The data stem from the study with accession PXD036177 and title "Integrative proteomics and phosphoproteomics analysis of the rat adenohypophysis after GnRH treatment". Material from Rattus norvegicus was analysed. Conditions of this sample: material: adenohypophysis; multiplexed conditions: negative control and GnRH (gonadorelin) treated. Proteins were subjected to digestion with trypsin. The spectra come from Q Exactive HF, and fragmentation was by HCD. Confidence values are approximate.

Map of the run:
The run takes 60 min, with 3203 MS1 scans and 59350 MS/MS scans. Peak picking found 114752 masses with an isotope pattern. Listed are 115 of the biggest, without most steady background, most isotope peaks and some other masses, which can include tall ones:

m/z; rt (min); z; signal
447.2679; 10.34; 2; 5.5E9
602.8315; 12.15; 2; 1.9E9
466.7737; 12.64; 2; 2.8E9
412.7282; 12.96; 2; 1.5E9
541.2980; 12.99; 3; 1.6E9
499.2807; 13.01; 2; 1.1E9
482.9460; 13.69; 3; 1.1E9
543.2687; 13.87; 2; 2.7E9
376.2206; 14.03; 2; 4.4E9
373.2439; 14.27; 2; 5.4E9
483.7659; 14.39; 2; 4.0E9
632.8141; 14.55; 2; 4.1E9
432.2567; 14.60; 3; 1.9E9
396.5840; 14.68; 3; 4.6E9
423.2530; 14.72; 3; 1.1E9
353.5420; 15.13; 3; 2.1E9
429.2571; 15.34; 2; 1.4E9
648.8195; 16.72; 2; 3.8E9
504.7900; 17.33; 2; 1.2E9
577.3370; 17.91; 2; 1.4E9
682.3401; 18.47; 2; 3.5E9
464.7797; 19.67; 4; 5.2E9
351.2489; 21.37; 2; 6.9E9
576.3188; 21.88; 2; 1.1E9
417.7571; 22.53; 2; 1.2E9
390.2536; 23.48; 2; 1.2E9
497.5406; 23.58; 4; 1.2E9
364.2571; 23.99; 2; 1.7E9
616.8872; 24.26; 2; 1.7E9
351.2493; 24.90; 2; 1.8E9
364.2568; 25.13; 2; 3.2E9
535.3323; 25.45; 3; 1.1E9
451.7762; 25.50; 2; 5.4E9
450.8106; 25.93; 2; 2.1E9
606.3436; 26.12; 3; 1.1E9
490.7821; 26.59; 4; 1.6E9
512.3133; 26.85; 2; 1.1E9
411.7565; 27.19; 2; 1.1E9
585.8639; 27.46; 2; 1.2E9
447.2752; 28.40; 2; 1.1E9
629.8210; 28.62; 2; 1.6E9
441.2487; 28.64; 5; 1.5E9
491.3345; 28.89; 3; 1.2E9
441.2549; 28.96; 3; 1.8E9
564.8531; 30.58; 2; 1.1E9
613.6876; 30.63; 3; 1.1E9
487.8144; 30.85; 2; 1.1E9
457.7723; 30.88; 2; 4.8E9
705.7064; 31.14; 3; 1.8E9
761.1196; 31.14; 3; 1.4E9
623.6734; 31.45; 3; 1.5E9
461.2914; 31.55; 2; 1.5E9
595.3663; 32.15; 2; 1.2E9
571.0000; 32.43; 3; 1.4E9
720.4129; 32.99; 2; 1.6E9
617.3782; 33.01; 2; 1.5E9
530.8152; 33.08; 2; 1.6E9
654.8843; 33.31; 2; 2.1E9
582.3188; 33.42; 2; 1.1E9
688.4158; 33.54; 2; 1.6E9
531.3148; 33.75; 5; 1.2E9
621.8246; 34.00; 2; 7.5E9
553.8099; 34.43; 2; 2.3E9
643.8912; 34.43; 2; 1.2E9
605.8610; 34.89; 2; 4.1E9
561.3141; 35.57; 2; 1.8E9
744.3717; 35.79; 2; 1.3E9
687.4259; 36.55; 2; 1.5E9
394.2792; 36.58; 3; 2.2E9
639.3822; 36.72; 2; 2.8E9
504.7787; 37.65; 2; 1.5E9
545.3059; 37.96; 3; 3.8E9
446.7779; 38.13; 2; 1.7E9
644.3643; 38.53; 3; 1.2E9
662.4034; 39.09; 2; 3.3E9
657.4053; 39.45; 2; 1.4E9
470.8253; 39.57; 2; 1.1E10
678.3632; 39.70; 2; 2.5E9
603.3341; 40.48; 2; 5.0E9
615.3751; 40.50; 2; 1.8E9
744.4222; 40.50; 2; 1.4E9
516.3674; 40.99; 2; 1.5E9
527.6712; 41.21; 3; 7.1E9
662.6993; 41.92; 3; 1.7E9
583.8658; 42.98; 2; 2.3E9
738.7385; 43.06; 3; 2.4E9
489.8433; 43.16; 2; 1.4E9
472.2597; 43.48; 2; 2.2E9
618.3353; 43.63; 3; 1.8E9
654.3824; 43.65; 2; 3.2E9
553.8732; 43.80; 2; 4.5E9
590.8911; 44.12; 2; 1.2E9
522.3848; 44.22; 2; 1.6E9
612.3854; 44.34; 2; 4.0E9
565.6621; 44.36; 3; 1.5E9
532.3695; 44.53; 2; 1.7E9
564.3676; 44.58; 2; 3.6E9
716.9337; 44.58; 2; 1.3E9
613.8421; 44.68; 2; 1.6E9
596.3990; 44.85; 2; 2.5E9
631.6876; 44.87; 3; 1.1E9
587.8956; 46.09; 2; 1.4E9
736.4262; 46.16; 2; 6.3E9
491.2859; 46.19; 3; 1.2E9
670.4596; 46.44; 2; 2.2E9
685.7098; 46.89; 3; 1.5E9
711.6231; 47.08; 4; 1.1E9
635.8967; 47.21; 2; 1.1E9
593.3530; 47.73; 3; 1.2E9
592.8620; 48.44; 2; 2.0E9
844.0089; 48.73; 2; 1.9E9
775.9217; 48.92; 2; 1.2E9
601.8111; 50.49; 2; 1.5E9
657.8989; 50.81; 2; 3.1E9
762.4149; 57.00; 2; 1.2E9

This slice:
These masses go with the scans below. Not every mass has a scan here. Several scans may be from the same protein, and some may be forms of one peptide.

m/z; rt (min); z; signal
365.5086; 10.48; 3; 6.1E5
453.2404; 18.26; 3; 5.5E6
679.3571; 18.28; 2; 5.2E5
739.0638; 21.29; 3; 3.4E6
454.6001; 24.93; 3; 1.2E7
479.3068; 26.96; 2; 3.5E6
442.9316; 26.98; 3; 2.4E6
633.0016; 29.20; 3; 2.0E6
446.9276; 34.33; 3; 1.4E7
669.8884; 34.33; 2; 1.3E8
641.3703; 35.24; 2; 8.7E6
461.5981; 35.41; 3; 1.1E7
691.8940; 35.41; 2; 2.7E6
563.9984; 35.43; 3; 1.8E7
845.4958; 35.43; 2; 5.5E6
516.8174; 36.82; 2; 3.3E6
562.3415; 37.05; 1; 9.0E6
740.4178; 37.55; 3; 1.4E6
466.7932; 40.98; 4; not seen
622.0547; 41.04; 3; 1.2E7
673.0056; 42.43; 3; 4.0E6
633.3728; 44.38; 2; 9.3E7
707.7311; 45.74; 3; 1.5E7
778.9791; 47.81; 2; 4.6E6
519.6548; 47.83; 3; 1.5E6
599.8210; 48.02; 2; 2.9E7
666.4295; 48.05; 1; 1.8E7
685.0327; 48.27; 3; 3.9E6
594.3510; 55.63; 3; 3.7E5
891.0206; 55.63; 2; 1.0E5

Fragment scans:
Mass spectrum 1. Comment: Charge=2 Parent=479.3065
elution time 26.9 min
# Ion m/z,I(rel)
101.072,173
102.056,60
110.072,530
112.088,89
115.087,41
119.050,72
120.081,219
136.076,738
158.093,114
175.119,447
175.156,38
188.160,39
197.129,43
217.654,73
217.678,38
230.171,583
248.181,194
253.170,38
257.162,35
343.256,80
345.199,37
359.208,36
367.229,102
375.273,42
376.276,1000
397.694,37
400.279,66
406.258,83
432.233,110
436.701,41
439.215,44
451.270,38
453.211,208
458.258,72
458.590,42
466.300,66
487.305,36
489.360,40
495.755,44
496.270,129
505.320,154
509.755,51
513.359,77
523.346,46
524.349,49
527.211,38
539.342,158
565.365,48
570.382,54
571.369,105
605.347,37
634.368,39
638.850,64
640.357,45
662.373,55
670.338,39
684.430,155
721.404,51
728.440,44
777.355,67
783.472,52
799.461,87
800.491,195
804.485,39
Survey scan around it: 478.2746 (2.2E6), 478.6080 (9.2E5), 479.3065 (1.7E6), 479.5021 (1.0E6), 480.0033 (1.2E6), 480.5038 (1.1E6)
Fragment matches: 175.12 [y1 +R], 400.28 [b2 +(+229.16)-GL], 513.36 [b3 +I], 570.38 [b4 +G], 684.43 [b5 +N], 158.09 [y1-NH3], 257.16 [y2-NH3], 112.09 [imm(R-NH3)], 230.17 [intact tag]
First choice: (+229.16)-GLIGNVR (very likely, 90%)
From: Nuclear receptor subfamily 2 group C member 1 (Nr2c1, Q8VIJ4)

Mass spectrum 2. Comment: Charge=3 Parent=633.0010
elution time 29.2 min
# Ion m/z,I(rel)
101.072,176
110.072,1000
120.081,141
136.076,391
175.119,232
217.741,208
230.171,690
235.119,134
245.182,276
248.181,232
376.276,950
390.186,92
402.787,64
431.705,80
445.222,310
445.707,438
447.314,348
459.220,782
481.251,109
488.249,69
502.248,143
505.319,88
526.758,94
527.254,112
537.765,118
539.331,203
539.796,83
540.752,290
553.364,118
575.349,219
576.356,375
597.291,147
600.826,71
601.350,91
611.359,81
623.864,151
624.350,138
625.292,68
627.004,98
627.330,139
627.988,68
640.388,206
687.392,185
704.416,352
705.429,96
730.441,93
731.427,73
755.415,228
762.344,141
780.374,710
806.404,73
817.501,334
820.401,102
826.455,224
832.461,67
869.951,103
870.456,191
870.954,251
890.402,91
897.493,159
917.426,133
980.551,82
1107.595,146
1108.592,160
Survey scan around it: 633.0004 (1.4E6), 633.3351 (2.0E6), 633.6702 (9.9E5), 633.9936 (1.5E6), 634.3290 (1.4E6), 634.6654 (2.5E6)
Fragment matches: 376.28 [y1 +K(+229.16)], 447.31 [y2 +A], 576.36 [y3 +E], 704.42 [y4 +Q], 817.50 [y5 +L], 780.37 [b5], 917.43 [b6 +H], 459.22 [b6++], 540.75 [b7++ +Y], 597.29 [b8++ +L], 687.39 [y4-NH3], 627.00 [prec-H2O+++], 627.33 [prec-NH3+++], 101.07 [imm(Q)], 110.07 [imm(H)], 136.08 [imm(Y)], 230.17 [intact tag]
First choice: (+229.16)-NYSADHYLQEAK(+229.16) (near certain, 99%)
From: ALF transcription elongation factor 4 (Aff4, A0A8I6GGV9)

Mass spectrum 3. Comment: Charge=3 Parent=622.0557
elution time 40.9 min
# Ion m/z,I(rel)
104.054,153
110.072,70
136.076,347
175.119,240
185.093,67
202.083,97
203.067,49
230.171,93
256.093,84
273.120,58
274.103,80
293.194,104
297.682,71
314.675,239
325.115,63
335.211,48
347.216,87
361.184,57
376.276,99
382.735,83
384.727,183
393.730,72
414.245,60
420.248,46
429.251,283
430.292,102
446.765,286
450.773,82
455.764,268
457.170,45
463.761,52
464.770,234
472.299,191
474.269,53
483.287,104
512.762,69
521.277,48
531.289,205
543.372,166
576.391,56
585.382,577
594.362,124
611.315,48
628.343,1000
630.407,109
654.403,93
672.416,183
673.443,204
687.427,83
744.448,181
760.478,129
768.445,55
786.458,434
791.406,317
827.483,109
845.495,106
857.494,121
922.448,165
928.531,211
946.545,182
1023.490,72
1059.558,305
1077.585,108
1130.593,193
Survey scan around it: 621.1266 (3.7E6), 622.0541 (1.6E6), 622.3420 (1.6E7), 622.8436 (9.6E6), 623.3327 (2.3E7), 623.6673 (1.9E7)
Fragment matches: 376.28 [y1 +K(+229.16)], 576.39 [y3 +SL], 673.44 [y4 +P], 760.48 [y5 +S], 594.36 [b3 +(+229.16)-LNH], 297.68 [b3++], 347.22 [b4++ +V], 382.74 [b5++ +A], 446.77 [b7++ +AG], 110.07 [imm(H)], 230.17 [intact tag]
First choice: (+229.16)-LNHVAAGLVSPSLK(+229.16) (very likely, 90%)
From: Serine and arginine rich splicing factor 11 (Srsf11, A0ABK0LAC0)

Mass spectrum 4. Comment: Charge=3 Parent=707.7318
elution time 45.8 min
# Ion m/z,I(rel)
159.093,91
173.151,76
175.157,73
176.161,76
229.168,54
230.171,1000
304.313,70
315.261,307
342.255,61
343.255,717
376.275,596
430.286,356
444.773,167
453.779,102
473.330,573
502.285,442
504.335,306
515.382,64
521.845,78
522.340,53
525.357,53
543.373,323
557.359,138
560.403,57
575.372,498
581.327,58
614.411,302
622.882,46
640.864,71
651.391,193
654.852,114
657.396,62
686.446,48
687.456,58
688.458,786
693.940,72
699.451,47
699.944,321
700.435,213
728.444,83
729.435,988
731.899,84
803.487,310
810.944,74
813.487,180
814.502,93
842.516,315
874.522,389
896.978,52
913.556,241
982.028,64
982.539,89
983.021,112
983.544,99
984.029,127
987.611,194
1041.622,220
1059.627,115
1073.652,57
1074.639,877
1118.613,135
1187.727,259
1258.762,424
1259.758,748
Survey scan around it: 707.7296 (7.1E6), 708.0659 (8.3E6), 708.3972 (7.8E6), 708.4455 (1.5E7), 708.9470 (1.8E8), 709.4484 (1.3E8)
Fragment matches: 376.28 [y1 +K(+229.16)], 473.33 [y2 +P], 813.49 [y5 +PGW], 1118.61 [y8 +GTF], 444.77 [b3++ +(+229.16)-K(+229.16)WD], 502.29 [b4++ +N(+0.98)], 581.33 [b6++ +GT], 654.85 [b7++ +F], 731.90 [b9++ +PG], 159.09 [imm(W)], 230.17 [intact tag]
First choice: (+229.16)-K(+229.16)WDN(+0.98)GTFPGWPK(+229.16) (near certain, 99%)
From: Splicing factor 3a, subunit 3 (Sf3a3, Q4KLI7)

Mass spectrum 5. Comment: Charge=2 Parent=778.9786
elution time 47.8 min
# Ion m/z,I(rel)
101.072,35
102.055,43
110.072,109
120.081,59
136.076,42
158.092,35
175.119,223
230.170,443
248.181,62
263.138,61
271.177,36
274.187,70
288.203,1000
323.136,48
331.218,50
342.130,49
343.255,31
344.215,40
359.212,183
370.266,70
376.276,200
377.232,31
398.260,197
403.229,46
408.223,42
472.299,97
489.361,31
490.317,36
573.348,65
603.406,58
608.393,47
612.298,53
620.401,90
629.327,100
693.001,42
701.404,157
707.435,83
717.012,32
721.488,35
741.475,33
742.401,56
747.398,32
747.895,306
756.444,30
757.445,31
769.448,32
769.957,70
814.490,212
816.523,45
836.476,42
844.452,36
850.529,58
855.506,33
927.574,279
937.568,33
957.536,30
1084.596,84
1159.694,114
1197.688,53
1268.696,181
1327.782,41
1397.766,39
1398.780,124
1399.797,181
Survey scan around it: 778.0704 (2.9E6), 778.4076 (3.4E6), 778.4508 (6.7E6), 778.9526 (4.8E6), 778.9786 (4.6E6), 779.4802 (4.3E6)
Fragment matches: 376.28 [y1 +K(+229.16)], 620.40 [y3 +PF], 707.44 [y4 +S], 836.48 [y5 +E], 1159.69 [y8 +PLL], 398.26 [b2 +(+229.16)-PA], 608.39 [b4 +PL], 721.49 [b5 +L], 850.53 [b6 +E], 937.57 [b7 +S], 370.27 [a2], 769.96 [prec-H2O++], 102.06 [imm(E)], 120.08 [imm(F)], 230.17 [intact tag]
First choice: (+229.16)-PAPLLESPFK(+229.16) (near certain, 99%)
From: AP-3 complex subunit beta (Ap3b1, A0ABK0LIE5)

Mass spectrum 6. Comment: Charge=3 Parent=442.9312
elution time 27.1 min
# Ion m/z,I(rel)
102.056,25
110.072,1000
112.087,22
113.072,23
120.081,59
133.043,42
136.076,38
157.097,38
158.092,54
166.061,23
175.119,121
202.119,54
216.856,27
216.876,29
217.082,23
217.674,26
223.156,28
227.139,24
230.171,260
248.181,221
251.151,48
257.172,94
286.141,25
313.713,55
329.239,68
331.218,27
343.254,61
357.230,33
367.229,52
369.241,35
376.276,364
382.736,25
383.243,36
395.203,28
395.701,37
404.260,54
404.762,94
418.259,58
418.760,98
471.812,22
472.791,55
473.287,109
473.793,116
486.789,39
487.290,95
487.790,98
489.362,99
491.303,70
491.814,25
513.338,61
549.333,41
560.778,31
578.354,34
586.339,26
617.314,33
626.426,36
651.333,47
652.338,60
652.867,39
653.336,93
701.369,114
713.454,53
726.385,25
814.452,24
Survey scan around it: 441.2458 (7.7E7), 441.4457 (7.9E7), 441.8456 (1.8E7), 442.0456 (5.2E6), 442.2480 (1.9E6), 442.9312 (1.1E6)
Fragment matches: 376.28 [y1 +K(+229.16)], 513.34 [y2 +H], 257.17 [y2++], 626.43 [y3 +L], 313.71 [y3++], 586.34 [b3 +(+229.16)-DLQ], 701.37 [b4 +D], 814.45 [b5 +L], 110.07 [imm(H)], 230.17 [intact tag]
First choice: (+229.16)-DLQDLHK(+229.16) (very likely, 90%)
From: Collectin-12 (Colec12, Q4V885)

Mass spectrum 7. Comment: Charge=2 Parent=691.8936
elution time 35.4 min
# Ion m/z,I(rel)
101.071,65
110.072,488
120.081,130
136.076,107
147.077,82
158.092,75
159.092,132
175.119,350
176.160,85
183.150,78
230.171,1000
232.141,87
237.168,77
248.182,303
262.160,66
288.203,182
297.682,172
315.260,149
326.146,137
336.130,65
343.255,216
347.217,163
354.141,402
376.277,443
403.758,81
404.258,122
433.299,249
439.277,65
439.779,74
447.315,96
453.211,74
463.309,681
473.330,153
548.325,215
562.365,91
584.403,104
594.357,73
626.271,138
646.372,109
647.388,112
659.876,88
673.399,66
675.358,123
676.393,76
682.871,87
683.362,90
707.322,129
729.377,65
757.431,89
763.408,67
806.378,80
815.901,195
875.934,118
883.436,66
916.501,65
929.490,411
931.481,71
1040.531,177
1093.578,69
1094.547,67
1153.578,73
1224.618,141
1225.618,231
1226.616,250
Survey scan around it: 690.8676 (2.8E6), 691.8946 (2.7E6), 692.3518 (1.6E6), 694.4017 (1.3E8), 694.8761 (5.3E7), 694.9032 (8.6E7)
Fragment matches: 175.12 [y1 +R], 288.20 [y2 +L], 675.36 [y5 +VC(+57.02)Q], 1040.53 [y8 +HLD], 343.26 [b1 +(+229.16)-I], 158.09 [y1-NH3], 315.26 [a1], 101.07 [imm(Q)], 110.07 [imm(H)], 230.17 [intact tag]
First choice: (+229.16)-IHLDVC(+57.02)QLR (near certain, 98%)
From: UDP-GalNAc:beta-1,3-N-acetylgalactosaminyltransferase 1 (B3galnt1, Q6AY39)

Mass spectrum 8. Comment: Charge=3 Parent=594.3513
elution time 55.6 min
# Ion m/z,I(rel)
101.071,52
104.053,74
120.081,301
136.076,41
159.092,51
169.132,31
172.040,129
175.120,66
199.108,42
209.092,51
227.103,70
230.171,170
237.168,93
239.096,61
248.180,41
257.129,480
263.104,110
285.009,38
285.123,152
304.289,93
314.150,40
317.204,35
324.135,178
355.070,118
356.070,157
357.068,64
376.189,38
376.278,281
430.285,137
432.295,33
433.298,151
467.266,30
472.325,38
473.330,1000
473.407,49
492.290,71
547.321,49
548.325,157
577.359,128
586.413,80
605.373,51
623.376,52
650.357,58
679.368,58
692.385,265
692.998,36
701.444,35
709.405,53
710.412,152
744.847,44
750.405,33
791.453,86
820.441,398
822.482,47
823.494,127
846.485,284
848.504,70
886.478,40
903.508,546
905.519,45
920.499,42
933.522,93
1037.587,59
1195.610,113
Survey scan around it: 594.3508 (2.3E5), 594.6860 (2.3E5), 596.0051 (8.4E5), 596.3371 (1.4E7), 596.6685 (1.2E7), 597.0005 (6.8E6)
Fragment matches: 376.28 [y1 +K(+229.16)], 473.33 [y2 +P], 237.17 [y2++], 586.41 [y3 +I], 701.44 [y4 +D], 848.50 [y5 +F], 317.20 [b1 +(+229.16)-S], 430.29 [b2 +I], 577.36 [b3 +F], 692.39 [b4 +D], 820.44 [b5 +Q], 933.52 [b6 +L], 1195.61 [b8 +FD], 376.19 [int. IFD], 101.07 [imm(Q)], 120.08 [imm(F)], 230.17 [intact tag]
First choice: (+229.16)-SIFDQLFDIPK(+229.16) (very likely, 90%)
From: Splicing factor 3a, subunit 3 (Sf3a3, Q4KLI7)

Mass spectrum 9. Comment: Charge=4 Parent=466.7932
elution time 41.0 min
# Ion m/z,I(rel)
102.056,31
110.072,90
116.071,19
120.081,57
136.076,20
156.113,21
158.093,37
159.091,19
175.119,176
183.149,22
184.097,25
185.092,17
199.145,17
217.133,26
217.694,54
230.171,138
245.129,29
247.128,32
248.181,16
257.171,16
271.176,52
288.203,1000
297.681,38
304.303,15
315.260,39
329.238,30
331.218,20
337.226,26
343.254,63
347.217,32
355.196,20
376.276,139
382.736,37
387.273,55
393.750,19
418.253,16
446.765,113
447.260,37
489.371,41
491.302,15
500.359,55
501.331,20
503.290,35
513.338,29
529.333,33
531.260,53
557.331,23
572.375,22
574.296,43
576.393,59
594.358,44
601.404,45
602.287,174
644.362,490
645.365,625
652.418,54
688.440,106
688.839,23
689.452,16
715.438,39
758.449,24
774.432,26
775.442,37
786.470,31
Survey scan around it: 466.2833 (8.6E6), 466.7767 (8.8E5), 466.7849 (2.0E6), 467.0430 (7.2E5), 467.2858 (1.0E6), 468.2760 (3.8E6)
Same neutral mass as scan 3, at another charge and at about the same time. The peaks in common include that scan's b3, b3++, b4++, b5++, b7++, y1 and y3.
Fragment matches: 376.28 [y1 +K(+229.16)], 576.39 [y3 +SL], 337.23 [y4++ +P], 343.25 [b1 +(+229.16)-L], 594.36 [b3 +NH], 297.68 [b3++], 347.22 [b4++ +V], 382.74 [b5++ +A], 418.25 [b6++ +A], 446.77 [b7++ +G], 315.26 [a1], 110.07 [imm(H)], 230.17 [intact tag]
First choice: (+229.16)-LNHVAAGLVSPSLK(+229.16) (very likely, 90%)
From: Serine and arginine rich splicing factor 11 (Srsf11, A0ABK0LAC0)

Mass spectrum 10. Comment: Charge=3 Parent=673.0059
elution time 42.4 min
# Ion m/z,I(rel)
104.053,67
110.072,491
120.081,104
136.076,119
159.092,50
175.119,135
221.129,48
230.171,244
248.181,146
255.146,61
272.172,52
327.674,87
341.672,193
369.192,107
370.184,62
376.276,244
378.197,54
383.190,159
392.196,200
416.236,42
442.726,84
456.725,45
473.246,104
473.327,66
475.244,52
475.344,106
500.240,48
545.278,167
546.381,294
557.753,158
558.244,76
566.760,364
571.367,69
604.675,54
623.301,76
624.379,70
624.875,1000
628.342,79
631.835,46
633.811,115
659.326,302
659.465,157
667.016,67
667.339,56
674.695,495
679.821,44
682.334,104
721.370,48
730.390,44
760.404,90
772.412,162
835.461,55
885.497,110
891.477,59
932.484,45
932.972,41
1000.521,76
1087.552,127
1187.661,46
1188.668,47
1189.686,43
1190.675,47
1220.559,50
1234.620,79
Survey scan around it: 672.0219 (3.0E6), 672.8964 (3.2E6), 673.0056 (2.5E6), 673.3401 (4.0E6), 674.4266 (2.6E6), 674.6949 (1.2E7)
Fragment matches: 175.12 [y1 +R], 272.17 [y2 +P], 473.25 [y4 +SN], 659.33 [y5 +W], 772.41 [y6 +I], 885.50 [y7 +L], 1000.52 [y8 +D], 1087.55 [y9 +S], 1234.62 [y10 +F], 416.24 [b2 +(+229.16)-GE], 545.28 [b3 +E], 682.33 [b4 +H], 341.67 [b4++], 392.20 [b5++ +T], 566.76 [b8++ +FSD], 623.30 [b9++ +L], 255.15 [y2-NH3], 369.19 [y3-NH3], 378.20 [y6-NH3++], 383.19 [b5-H2O++], 456.73 [b6-H2O++], 500.24 [b7-H2O++], 557.75 [b8-H2O++], 110.07 [imm(H)], 120.08 [imm(F)], 159.09 [imm(W)], 230.17 [intact tag]
First choice: (+229.16)-GEEHTFSDLIWSNPR (near certain, 99%)
From: Ankyrin repeat and LEM domain-containing protein 2 (Ankle2, Q7TP65)

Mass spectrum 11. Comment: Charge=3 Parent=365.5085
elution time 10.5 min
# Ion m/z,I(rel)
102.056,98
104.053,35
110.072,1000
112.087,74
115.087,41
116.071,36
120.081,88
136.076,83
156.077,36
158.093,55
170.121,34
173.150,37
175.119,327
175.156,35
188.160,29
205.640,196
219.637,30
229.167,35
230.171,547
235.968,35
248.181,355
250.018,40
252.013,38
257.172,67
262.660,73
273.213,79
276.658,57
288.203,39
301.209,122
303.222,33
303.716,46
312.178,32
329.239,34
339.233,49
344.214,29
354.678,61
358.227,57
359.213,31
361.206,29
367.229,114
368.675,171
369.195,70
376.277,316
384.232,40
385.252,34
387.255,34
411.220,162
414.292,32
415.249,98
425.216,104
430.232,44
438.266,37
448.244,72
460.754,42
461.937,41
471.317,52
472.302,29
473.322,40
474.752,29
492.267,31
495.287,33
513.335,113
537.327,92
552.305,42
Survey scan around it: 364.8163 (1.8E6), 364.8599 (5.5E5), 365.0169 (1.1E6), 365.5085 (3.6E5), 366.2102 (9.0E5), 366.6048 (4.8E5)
Fragment matches: 175.12 [y1 +R], 312.18 [y2 +H], 369.20 [y3 +G], 361.21 [b1 +(+229.16)-M], 448.24 [b2 +S], 158.09 [y1-NH3], 430.23 [b2-H2O], 104.05 [imm(M)], 110.07 [imm(H)], 112.09 [imm(R-NH3)], 230.17 [intact tag]
First choice: (+229.16)-MSMM(+15.99)GHR (toss-up, 55%); alternatively (+229.16)-MSM(+15.99)MGHR (long shot, 35%)
The doubt is over which residue is modified.
From: DNA-directed RNA polymerase subunit (Polr2a, D4A5A6)

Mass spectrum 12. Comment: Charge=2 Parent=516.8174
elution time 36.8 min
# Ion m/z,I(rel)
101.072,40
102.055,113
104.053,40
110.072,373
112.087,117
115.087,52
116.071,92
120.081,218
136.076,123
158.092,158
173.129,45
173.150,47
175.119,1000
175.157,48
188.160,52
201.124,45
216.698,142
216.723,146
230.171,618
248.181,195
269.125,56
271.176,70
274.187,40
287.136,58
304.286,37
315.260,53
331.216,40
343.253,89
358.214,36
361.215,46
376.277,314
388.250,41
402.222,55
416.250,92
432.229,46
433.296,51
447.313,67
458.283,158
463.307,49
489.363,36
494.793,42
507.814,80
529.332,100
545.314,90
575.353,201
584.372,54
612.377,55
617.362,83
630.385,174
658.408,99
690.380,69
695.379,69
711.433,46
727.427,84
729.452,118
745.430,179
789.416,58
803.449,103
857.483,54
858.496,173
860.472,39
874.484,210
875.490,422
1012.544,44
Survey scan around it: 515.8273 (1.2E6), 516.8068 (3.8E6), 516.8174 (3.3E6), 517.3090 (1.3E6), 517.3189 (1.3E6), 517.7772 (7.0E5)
Fragment matches: 175.12 [y1 +R], 575.35 [y5], 690.38 [y6 +D], 343.25 [b1 +(+229.16)-L], 458.28 [b2 +D], 545.31 [b3 +S], 745.43 [b5 +IS], 158.09 [y1-NH3], 271.18 [y2-NH3], 727.43 [b5-H2O], 315.26 [a1], 507.81 [prec-H2O++], 112.09 [imm(R-NH3)], 230.17 [intact tag]
First choice: (+229.16)-LDSISLR (near certain, 98%)
From: Collectin-12 (Colec12, Q4V885)

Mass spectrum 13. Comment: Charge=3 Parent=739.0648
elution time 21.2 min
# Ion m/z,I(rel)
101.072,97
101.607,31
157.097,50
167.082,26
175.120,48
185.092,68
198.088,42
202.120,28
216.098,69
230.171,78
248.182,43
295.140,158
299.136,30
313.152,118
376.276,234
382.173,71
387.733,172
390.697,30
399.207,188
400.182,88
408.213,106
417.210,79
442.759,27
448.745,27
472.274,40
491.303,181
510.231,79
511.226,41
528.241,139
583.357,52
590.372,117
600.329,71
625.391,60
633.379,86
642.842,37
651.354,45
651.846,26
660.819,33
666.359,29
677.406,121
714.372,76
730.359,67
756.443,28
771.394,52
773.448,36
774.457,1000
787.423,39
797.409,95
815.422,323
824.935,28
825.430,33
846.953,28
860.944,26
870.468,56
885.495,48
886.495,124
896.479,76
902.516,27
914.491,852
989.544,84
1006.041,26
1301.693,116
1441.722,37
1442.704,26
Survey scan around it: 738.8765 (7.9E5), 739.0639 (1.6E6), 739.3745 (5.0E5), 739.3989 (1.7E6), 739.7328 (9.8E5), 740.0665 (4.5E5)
Fragment matches: 376.28 [y1 +K(+229.16)], 491.30 [y2 +D], 590.37 [y3 +V], 677.41 [y4 +S], 774.46 [y5 +P], 387.73 [y5++], 902.52 [y6 +Q], 989.54 [y7 +S], 1301.69 [y10 +PSQ], 651.35 [y10++], 472.27 [b2 +(+229.16)-NQ], 600.33 [b3 +Q], 714.37 [b4 +N], 815.42 [b5 +T], 914.49 [b6 +V], 1441.72 [b11], 756.44 [y5-H2O], 885.50 [y6-NH3], 442.76 [y6-H2O++], 642.84 [y10-NH3++], 797.41 [b5-H2O], 896.48 [b6-H2O], 787.42 [a5], 886.50 [a6], 157.10 [int. PS-CO], 167.08 [int. PS-H2O], 185.09 [int. PS], 198.09 [int. NT-H2O], 216.10 [int. NT], 295.14 [int. PSQ-H2O], 313.15 [int. PSQ], 400.18 [int. PSQS], 528.24 [int. PSQSQ], 101.07 [imm(Q)], 230.17 [intact tag]
First choice: (+229.16)-NQQNTVPSQSQPSVDK(+229.16) (near certain, 99%)
From: Ankyrin repeat and LEM domain-containing protein 2 (Ankle2, Q7TP65)

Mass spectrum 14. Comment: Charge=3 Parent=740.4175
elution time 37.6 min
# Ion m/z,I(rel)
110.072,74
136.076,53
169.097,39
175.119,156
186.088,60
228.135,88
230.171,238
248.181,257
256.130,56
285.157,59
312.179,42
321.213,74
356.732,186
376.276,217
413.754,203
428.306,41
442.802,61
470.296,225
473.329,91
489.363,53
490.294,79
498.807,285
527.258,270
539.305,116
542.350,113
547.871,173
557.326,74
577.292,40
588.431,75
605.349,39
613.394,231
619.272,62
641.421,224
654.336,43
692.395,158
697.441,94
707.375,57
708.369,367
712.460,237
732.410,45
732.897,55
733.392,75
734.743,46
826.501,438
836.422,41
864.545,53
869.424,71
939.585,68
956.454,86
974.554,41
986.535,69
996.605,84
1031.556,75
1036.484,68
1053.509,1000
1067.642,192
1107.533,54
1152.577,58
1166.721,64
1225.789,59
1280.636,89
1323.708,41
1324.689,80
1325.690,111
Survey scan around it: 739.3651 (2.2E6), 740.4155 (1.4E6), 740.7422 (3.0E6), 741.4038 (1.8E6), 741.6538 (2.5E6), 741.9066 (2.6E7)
Fragment matches: 175.12 [y1 +R], 312.18 [y2 +H], 539.31 [y4 +NI], 654.34 [y5 +D], 869.42 [y7 +SQ], 956.45 [y8 +S], 1053.51 [y9 +P], 527.26 [y9++], 1152.58 [y10 +V], 1280.64 [y12 +GA], 428.31 [b2 +(+229.16)-VV], 542.35 [b3 +N], 641.42 [b4 +V], 712.46 [b5 +A], 826.50 [b6 +N], 939.59 [b7 +L], 996.61 [b8 +G], 1067.64 [b9 +A], 1166.72 [b10 +V], 1036.48 [y9-NH3], 186.09 [int. AN], 228.14 [int. NL], 285.16 [int. NVA], 110.07 [imm(H)], 230.17 [intact tag]
First choice: (+229.16)-VVNVANLGAVPSSQDNIHR (very likely, 90%)
From: AP-3 complex subunit beta (Ap3b1, A0ABK0LIE5)

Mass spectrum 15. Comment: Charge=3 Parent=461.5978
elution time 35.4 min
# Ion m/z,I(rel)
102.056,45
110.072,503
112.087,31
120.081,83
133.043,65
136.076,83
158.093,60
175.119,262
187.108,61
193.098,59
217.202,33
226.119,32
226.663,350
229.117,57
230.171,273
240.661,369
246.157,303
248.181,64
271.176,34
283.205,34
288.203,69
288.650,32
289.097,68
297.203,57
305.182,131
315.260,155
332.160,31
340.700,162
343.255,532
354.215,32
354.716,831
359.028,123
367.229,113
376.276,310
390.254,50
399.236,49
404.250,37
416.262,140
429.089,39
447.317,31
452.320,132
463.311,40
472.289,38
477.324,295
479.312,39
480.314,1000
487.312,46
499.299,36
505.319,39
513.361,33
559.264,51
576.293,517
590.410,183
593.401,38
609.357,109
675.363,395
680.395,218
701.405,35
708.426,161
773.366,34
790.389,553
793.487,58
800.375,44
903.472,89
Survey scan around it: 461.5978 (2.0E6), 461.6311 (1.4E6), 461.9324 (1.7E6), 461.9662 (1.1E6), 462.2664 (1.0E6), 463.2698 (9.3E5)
The same neutral mass as scan 7, in a different charge state and at about the same time. Shared peaks include scan 7's b1, y1, y2 and y5.
Fragment matches: 175.12 [y1 +R], 288.20 [y2 +L], 416.26 [y3 +Q], 576.29 [y4 +C(+57.02)], 288.65 [y4++], 675.36 [y5 +V], 790.39 [y6 +D], 903.47 [y7 +L], 343.26 [b1 +(+229.16)-I], 480.31 [b2 +H], 240.66 [b2++], 593.40 [b3 +L], 297.20 [b3++], 708.43 [b4 +D], 354.72 [b4++], 404.25 [b5++ +V], 158.09 [y1-NH3], 271.18 [y2-NH3], 399.24 [y3-NH3], 559.26 [y4-NH3], 773.37 [y6-NH3], 315.26 [a1], 452.32 [a2], 229.12 [int. LD], 289.10 [int. C(+57.02)Q], 110.07 [imm(H)], 112.09 [imm(R-NH3)], 133.04 [imm(C(cam))], 230.17 [intact tag]
First choice: (+229.16)-IHLDVC(+57.02)QLR (near certain, 99%)
From: UDP-GalNAc:beta-1,3-N-acetylgalactosaminyltransferase 1 (B3galnt1, Q6AY39)

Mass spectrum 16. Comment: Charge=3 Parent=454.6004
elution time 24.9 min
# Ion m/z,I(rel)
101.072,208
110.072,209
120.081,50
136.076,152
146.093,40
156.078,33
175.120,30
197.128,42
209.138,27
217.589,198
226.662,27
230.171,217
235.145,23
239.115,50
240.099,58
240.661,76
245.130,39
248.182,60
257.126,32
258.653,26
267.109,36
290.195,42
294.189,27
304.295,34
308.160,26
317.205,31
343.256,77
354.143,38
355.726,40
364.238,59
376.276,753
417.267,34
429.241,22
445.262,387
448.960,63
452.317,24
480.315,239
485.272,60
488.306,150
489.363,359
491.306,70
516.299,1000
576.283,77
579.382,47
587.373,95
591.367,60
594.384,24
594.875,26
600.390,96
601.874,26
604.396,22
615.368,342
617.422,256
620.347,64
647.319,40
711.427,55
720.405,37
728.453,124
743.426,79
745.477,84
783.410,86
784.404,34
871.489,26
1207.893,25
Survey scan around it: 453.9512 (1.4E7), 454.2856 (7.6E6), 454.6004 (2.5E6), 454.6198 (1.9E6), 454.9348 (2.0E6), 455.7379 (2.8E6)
Fragment matches: 376.28 [y1 +K(+229.16)], 491.31 [y2 +D], 620.35 [y3 +E], 783.41 [y4 +Y], 343.26 [b1 +(+229.16)-I], 480.32 [b2 +H], 240.66 [b2++], 579.38 [b3 +V], 290.20 [b3++], 871.49 [b5 +YE], 452.32 [a2], 110.07 [imm(H)], 136.08 [imm(Y)], 230.17 [intact tag]
First choice: (+229.16)-IHVYEDK(+229.16) (near certain, 99%)
From: Ankyrin repeat and LEM domain-containing protein 2 (Ankle2, Q7TP65)
Likely interfering peptide: (+229.16)-SQAVQQLK(+229.16) (3+, m/z 453.95): 445.26 [b2], 489.36 [y2], 516.30 [b3], 615.37 [b4], 617.42 [y3], 743.43 [b5], 745.48 [y4]

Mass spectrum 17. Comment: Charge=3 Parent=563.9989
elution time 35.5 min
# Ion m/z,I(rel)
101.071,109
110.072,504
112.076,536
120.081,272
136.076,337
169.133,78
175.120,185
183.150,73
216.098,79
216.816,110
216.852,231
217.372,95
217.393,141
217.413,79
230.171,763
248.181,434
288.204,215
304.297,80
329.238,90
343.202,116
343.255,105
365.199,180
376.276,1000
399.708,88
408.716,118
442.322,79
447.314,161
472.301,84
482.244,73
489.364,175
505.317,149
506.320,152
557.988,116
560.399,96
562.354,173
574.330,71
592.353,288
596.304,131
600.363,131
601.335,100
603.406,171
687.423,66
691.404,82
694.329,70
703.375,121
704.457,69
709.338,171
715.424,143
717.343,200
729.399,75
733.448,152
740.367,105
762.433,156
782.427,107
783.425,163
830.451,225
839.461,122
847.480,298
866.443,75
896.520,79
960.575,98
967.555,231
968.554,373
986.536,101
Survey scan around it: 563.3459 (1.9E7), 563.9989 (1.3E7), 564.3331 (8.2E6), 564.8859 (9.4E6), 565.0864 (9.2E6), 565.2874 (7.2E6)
Fragment matches: 376.28 [y1 +K(+229.16)], 505.32 [y2 +E], 592.35 [y3 +S], 506.32 [b2 +(+229.16)-YL], 733.45 [b4 +LN], 960.58 [b6 +LN], 557.99 [prec-NH3+++], 110.07 [imm(H)], 136.08 [imm(Y)], 230.17 [intact tag]
First choice: (+229.16)-YLLNLNHSEK(+229.16) picked at isotope +1 (near certain, 99%)
From: UDP-GalNAc:beta-1,3-N-acetylgalactosaminyltransferase 1 (B3galnt1, Q6AY39)

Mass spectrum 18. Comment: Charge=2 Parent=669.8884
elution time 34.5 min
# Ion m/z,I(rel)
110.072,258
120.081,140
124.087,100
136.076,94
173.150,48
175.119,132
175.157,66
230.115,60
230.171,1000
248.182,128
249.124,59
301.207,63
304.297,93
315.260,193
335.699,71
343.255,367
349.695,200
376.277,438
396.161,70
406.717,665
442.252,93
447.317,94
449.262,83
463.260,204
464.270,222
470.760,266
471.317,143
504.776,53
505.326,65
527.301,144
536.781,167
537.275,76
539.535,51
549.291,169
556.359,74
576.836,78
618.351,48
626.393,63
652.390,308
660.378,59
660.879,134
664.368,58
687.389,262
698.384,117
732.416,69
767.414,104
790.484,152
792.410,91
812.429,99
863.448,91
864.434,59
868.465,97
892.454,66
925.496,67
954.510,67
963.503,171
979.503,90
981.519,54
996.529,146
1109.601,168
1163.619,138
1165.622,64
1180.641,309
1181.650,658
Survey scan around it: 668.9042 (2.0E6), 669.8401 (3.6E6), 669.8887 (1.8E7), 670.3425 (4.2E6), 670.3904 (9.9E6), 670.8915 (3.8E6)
Fragment matches: 376.28 [y1 +K(+229.16)], 505.33 [y2 +E], 652.39 [y3 +F], 767.41 [y4 +D], 868.47 [y5 +T], 996.53 [y6 +Q], 343.26 [b1 +(+229.16)-I], 471.32 [b2 +Q], 687.39 [b4 +TD], 963.50 [b6 +FE], 979.50 [y6-NH3], 315.26 [a1], 660.88 [prec-H2O++], 120.08 [imm(F)], 230.17 [intact tag]
First choice: (+229.16)-IQTDFEK(+229.16) (near certain, 99%)
From: Splicing factor 3a, subunit 3 (Sf3a3, Q4KLI7)

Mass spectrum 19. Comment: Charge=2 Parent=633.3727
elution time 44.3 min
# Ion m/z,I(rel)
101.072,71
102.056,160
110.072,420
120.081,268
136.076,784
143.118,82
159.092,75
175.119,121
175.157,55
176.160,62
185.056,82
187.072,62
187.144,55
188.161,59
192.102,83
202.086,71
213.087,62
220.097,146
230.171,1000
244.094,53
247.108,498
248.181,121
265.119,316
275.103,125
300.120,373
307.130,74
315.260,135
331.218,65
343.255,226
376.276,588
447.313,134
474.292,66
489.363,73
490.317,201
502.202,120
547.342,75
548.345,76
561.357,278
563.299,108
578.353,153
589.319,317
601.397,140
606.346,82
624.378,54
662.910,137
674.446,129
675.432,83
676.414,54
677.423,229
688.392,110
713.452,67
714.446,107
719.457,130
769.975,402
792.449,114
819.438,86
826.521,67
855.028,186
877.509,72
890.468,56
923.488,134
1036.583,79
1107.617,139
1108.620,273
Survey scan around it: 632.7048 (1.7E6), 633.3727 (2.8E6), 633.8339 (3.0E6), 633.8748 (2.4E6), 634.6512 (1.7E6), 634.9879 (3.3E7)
Fragment matches: 376.28 [y1 +K(+229.16)], 447.31 [y2 +A], 578.35 [y3 +M], 677.42 [y4 +V], 792.45 [y5 +D], 923.49 [y6 +M], 343.26 [b1 +(+229.16)-L], 474.29 [b2 +M], 589.32 [b3 +D], 688.39 [b4 +V], 819.44 [b5 +M], 890.47 [b6 +A], 315.26 [a1], 230.17 [intact tag]
First choice: (+229.16)-LMDVMAK(+229.16) (near certain, 99%)
From: Splicing factor 3a, subunit 3 (Sf3a3, Q4KLI7)

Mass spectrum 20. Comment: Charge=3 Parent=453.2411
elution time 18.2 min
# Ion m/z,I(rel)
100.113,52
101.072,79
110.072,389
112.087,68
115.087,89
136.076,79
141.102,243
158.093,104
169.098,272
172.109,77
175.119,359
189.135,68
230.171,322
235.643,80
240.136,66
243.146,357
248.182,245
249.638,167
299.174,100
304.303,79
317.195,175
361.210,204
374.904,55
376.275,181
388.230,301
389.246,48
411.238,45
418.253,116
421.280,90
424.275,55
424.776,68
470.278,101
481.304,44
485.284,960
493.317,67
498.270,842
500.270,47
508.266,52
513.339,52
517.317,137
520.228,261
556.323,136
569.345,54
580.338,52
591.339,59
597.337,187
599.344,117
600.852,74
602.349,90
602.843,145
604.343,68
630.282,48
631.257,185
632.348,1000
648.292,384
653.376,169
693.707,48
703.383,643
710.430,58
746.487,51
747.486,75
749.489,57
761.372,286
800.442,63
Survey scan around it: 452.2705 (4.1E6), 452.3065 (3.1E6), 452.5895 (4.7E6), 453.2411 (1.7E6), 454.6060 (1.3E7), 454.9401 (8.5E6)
Fragment matches: 175.12 [y1 +R], 520.23 [y4 +C(+57.02)QG], 648.29 [y5 +Q], 761.37 [y6 +L], 361.21 [b1 +(+229.16)-M], 498.27 [b2 +H], 249.64 [b2++], 597.34 [b3 +V], 299.17 [b3++], 710.43 [b4 +L], 158.09 [y1-NH3], 631.26 [y5-NH3], 411.24 [b5-NH3++], 470.28 [a2], 569.35 [a3], 101.07 [imm(Q)], 110.07 [imm(H)], 112.09 [imm(R-NH3)], 230.17 [intact tag]
First choice: (+229.16)-MHVLQC(+57.02)QGR (near certain, 99%)
From: Complement component C7 (C7, A0ABK0M8W6)

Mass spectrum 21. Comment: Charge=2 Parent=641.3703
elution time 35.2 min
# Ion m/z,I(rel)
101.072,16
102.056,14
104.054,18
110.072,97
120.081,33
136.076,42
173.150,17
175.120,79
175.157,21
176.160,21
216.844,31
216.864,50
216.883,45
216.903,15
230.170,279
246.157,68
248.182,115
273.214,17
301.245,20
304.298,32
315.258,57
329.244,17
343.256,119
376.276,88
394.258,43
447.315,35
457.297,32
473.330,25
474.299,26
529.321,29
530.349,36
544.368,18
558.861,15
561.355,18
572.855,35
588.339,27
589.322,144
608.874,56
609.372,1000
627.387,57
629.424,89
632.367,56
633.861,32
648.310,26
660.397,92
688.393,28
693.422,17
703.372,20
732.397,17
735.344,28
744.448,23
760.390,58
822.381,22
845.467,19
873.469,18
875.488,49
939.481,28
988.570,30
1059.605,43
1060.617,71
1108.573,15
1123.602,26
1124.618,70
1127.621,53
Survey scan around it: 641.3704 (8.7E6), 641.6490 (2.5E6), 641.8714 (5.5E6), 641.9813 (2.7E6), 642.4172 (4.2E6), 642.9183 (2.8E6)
Against scan 19, this peptide measures about 16.00 Da heavier. Recurring here: scan 19's b1, b2, b3, b4, y1 and y2. Shifted by that mass: scan 19's y4 to 693.42, y6 to 939.48.
Fragment matches: 376.28 [y1 +K(+229.16)], 447.32 [y2 +A], 693.42 [y4 +VM(+15.99)], 939.48 [y6 +MD], 343.26 [b1 +(+229.16)-L], 474.30 [b2 +M], 589.32 [b3 +D], 688.39 [b4 +V], 530.35 [y3-CH4SO], 629.42 [y4-CH4SO], 744.45 [y5-CH4SO], 875.49 [y6-CH4SO], 315.26 [a1], 660.40 [a4], 609.37 [prec-CH4SO++], 632.37 [prec-H2O++], 104.05 [imm(M)], 230.17 [intact tag]
First choice: (+229.16)-LMDVM(+15.99)AK(+229.16) (near certain, 99%)
From: Splicing factor 3a, subunit 3 (Sf3a3, Q4KLI7)

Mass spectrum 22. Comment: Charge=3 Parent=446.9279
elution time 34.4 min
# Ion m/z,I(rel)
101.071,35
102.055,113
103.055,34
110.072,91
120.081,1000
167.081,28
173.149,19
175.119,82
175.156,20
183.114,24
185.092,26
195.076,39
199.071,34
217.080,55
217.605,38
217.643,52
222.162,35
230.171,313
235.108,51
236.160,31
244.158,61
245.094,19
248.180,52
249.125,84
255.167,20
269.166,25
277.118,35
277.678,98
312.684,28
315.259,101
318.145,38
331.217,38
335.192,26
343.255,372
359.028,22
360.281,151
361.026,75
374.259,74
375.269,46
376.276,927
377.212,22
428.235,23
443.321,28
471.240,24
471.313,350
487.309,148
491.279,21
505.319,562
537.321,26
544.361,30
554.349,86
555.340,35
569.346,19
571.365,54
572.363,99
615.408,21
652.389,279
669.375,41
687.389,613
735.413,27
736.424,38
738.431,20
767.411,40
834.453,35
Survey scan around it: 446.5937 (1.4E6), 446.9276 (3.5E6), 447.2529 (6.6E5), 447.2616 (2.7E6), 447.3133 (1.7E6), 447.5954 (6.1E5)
Same neutral mass as scan 18, at another charge and at about the same time. The peaks in common include scan 18's b1, b2, b4, y1, y2, y3 and y4.
Fragment matches: 376.28 [y1 +K(+229.16)], 505.32 [y2 +E], 652.39 [y3 +F], 767.41 [y4 +D], 343.26 [b1 +(+229.16)-I], 471.31 [b2 +Q], 572.36 [b3 +T], 687.39 [b4 +D], 834.45 [b5 +F], 487.31 [y2-H2O], 244.16 [y2-H2O++], 554.35 [b3-H2O], 555.34 [b3-NH3], 669.38 [b4-H2O], 315.26 [a1], 443.32 [a2], 544.36 [a3], 199.07 [int. TD-H2O], 217.08 [int. TD], 249.13 [int. FE-CO], 277.12 [int. FE], 101.07 [imm(Q)], 102.06 [imm(E)], 120.08 [imm(F)], 230.17 [intact tag]
First choice: (+229.16)-IQTDFEK(+229.16) (near certain, 99%)
From: Splicing factor 3a, subunit 3 (Sf3a3, Q4KLI7)

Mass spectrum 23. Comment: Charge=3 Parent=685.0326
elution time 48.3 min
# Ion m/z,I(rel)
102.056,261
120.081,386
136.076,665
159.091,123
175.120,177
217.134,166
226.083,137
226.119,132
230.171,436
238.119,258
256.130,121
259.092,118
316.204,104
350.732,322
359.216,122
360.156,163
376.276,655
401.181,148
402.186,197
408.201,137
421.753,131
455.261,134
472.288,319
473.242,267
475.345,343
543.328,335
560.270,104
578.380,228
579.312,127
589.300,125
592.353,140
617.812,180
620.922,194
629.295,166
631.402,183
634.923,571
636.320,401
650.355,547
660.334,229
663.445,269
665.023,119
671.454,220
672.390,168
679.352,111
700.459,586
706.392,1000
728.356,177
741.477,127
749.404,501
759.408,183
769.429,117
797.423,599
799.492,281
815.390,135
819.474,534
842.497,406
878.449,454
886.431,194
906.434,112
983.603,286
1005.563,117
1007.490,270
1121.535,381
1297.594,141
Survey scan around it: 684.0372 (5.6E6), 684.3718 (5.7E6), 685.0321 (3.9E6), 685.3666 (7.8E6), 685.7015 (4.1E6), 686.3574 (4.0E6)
Fragment matches: 175.12 [y1 +R], 472.29 [y4 +PSL], 543.33 [y5 +A], 706.39 [y6 +Y], 819.47 [y7 +L], 359.22 [b1 +(+229.16)-E], 636.32 [b3 +NY], 749.40 [b4 +L], 878.45 [b5 +E], 1007.49 [b6 +E], 1121.54 [b7 +N], 455.26 [y4-NH3], 679.35 [prec-NH3+++], 238.12 [int. APS-H2O], 256.13 [int. APS], 102.06 [imm(E)], 136.08 [imm(Y)], 230.17 [intact tag]
First choice: (+229.16)-ENYLEENLLYAPSLR (near certain, 99%)
From: ATP-dependent RNA helicase DHX30 (Dhx30, Q5BJS0)

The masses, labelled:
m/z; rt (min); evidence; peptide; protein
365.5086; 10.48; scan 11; (+229.16)-MSMM(+15.99)GHR (site uncertain); Polr2a
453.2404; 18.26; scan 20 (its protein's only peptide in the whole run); (+229.16)-MHVLQC(+57.02)QGR; Complement component C7 (A0ABK0M8W6) (rests on one peptide)
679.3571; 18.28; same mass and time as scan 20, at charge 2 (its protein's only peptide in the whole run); (+229.16)-MHVLQC(+57.02)QGR; Complement component C7 (A0ABK0M8W6) (rests on one peptide)
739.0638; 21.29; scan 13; (+229.16)-NQQNTVPSQSQPSVDK(+229.16); Ankle2
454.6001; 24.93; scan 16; (+229.16)-IHVYEDK(+229.16); Ankle2
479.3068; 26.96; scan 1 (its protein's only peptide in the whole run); (+229.16)-GLIGNVR; Nr2c1 (rests on one peptide)
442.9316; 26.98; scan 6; (+229.16)-DLQDLHK(+229.16); Colec12
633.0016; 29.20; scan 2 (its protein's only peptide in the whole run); (+229.16)-NYSADHYLQEAK(+229.16); Aff4 (rests on one peptide)
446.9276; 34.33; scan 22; (+229.16)-IQTDFEK(+229.16); Sf3a3
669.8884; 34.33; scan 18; (+229.16)-IQTDFEK(+229.16); Sf3a3
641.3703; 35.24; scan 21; (+229.16)-LMDVM(+15.99)AK(+229.16); Sf3a3
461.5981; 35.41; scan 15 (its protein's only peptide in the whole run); (+229.16)-IHLDVC(+57.02)QLR; B3galnt1 (rests on one peptide)
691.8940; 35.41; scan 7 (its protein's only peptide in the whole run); (+229.16)-IHLDVC(+57.02)QLR; B3galnt1 (rests on one peptide)
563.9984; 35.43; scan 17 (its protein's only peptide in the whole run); (+229.16)-YLLNLNHSEK(+229.16) picked at isotope +1; B3galnt1 (rests on one peptide)
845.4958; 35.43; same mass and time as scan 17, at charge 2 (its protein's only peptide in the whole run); (+229.16)-YLLNLNHSEK(+229.16) picked at isotope +1; B3galnt1 (rests on one peptide)
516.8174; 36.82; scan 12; (+229.16)-LDSISLR; Colec12
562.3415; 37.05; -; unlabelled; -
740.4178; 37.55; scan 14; (+229.16)-VVNVANLGAVPSSQDNIHR; Ap3b1
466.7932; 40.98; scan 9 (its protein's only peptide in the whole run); (+229.16)-LNHVAAGLVSPSLK(+229.16); Srsf11 (rests on one peptide)
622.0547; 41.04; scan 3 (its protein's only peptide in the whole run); (+229.16)-LNHVAAGLVSPSLK(+229.16); Srsf11 (rests on one peptide)
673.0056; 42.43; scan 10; (+229.16)-GEEHTFSDLIWSNPR; Ankle2
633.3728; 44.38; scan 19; (+229.16)-LMDVMAK(+229.16); Sf3a3
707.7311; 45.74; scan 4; (+229.16)-K(+229.16)WDN(+0.98)GTFPGWPK(+229.16); Sf3a3
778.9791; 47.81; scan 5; (+229.16)-PAPLLESPFK(+229.16); Ap3b1
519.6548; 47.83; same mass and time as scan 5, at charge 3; (+229.16)-PAPLLESPFK(+229.16); Ap3b1
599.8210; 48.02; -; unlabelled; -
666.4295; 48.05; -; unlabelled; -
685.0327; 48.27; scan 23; (+229.16)-ENYLEENLLYAPSLR; Dhx30
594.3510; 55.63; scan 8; (+229.16)-SIFDQLFDIPK(+229.16); Sf3a3
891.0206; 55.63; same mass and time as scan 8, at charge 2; (+229.16)-SIFDQLFDIPK(+229.16); Sf3a3

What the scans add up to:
- Scans 4, 8, 18, 19, 21 and 22: 4 peptides of Splicing factor 3a, subunit 3 (Sf3a3, Q4KLI7). These scans cover residues 18-24, 165-175 and 213-231 of its 501 residues.
- Scans 5 and 14: 2 peptides of AP-3 complex subunit beta (Ap3b1, A0ABK0LIE5). These scans cover residues 601-610 and 1031-1049 of its 1099 residues.
- Scans 6 and 12: 2 peptides of Collectin-12 (Colec12, Q4V885). These scans cover residues 313-319 and 394-400 of its 742 residues.
- Scans 7, 15 and 17: 2 peptides of UDP-GalNAc:beta-1,3-N-acetylgalactosaminyltransferase 1 (B3galnt1, Q6AY39). These scans cover residues 193-202 and 295-303 of its 331 residues.
- Scans 10, 13 and 16: 3 peptides of Ankyrin repeat and LEM domain-containing protein 2 (Ankle2, Q7TP65). These scans cover residues 224-230, 329-343 and 667-682 of its 964 residues.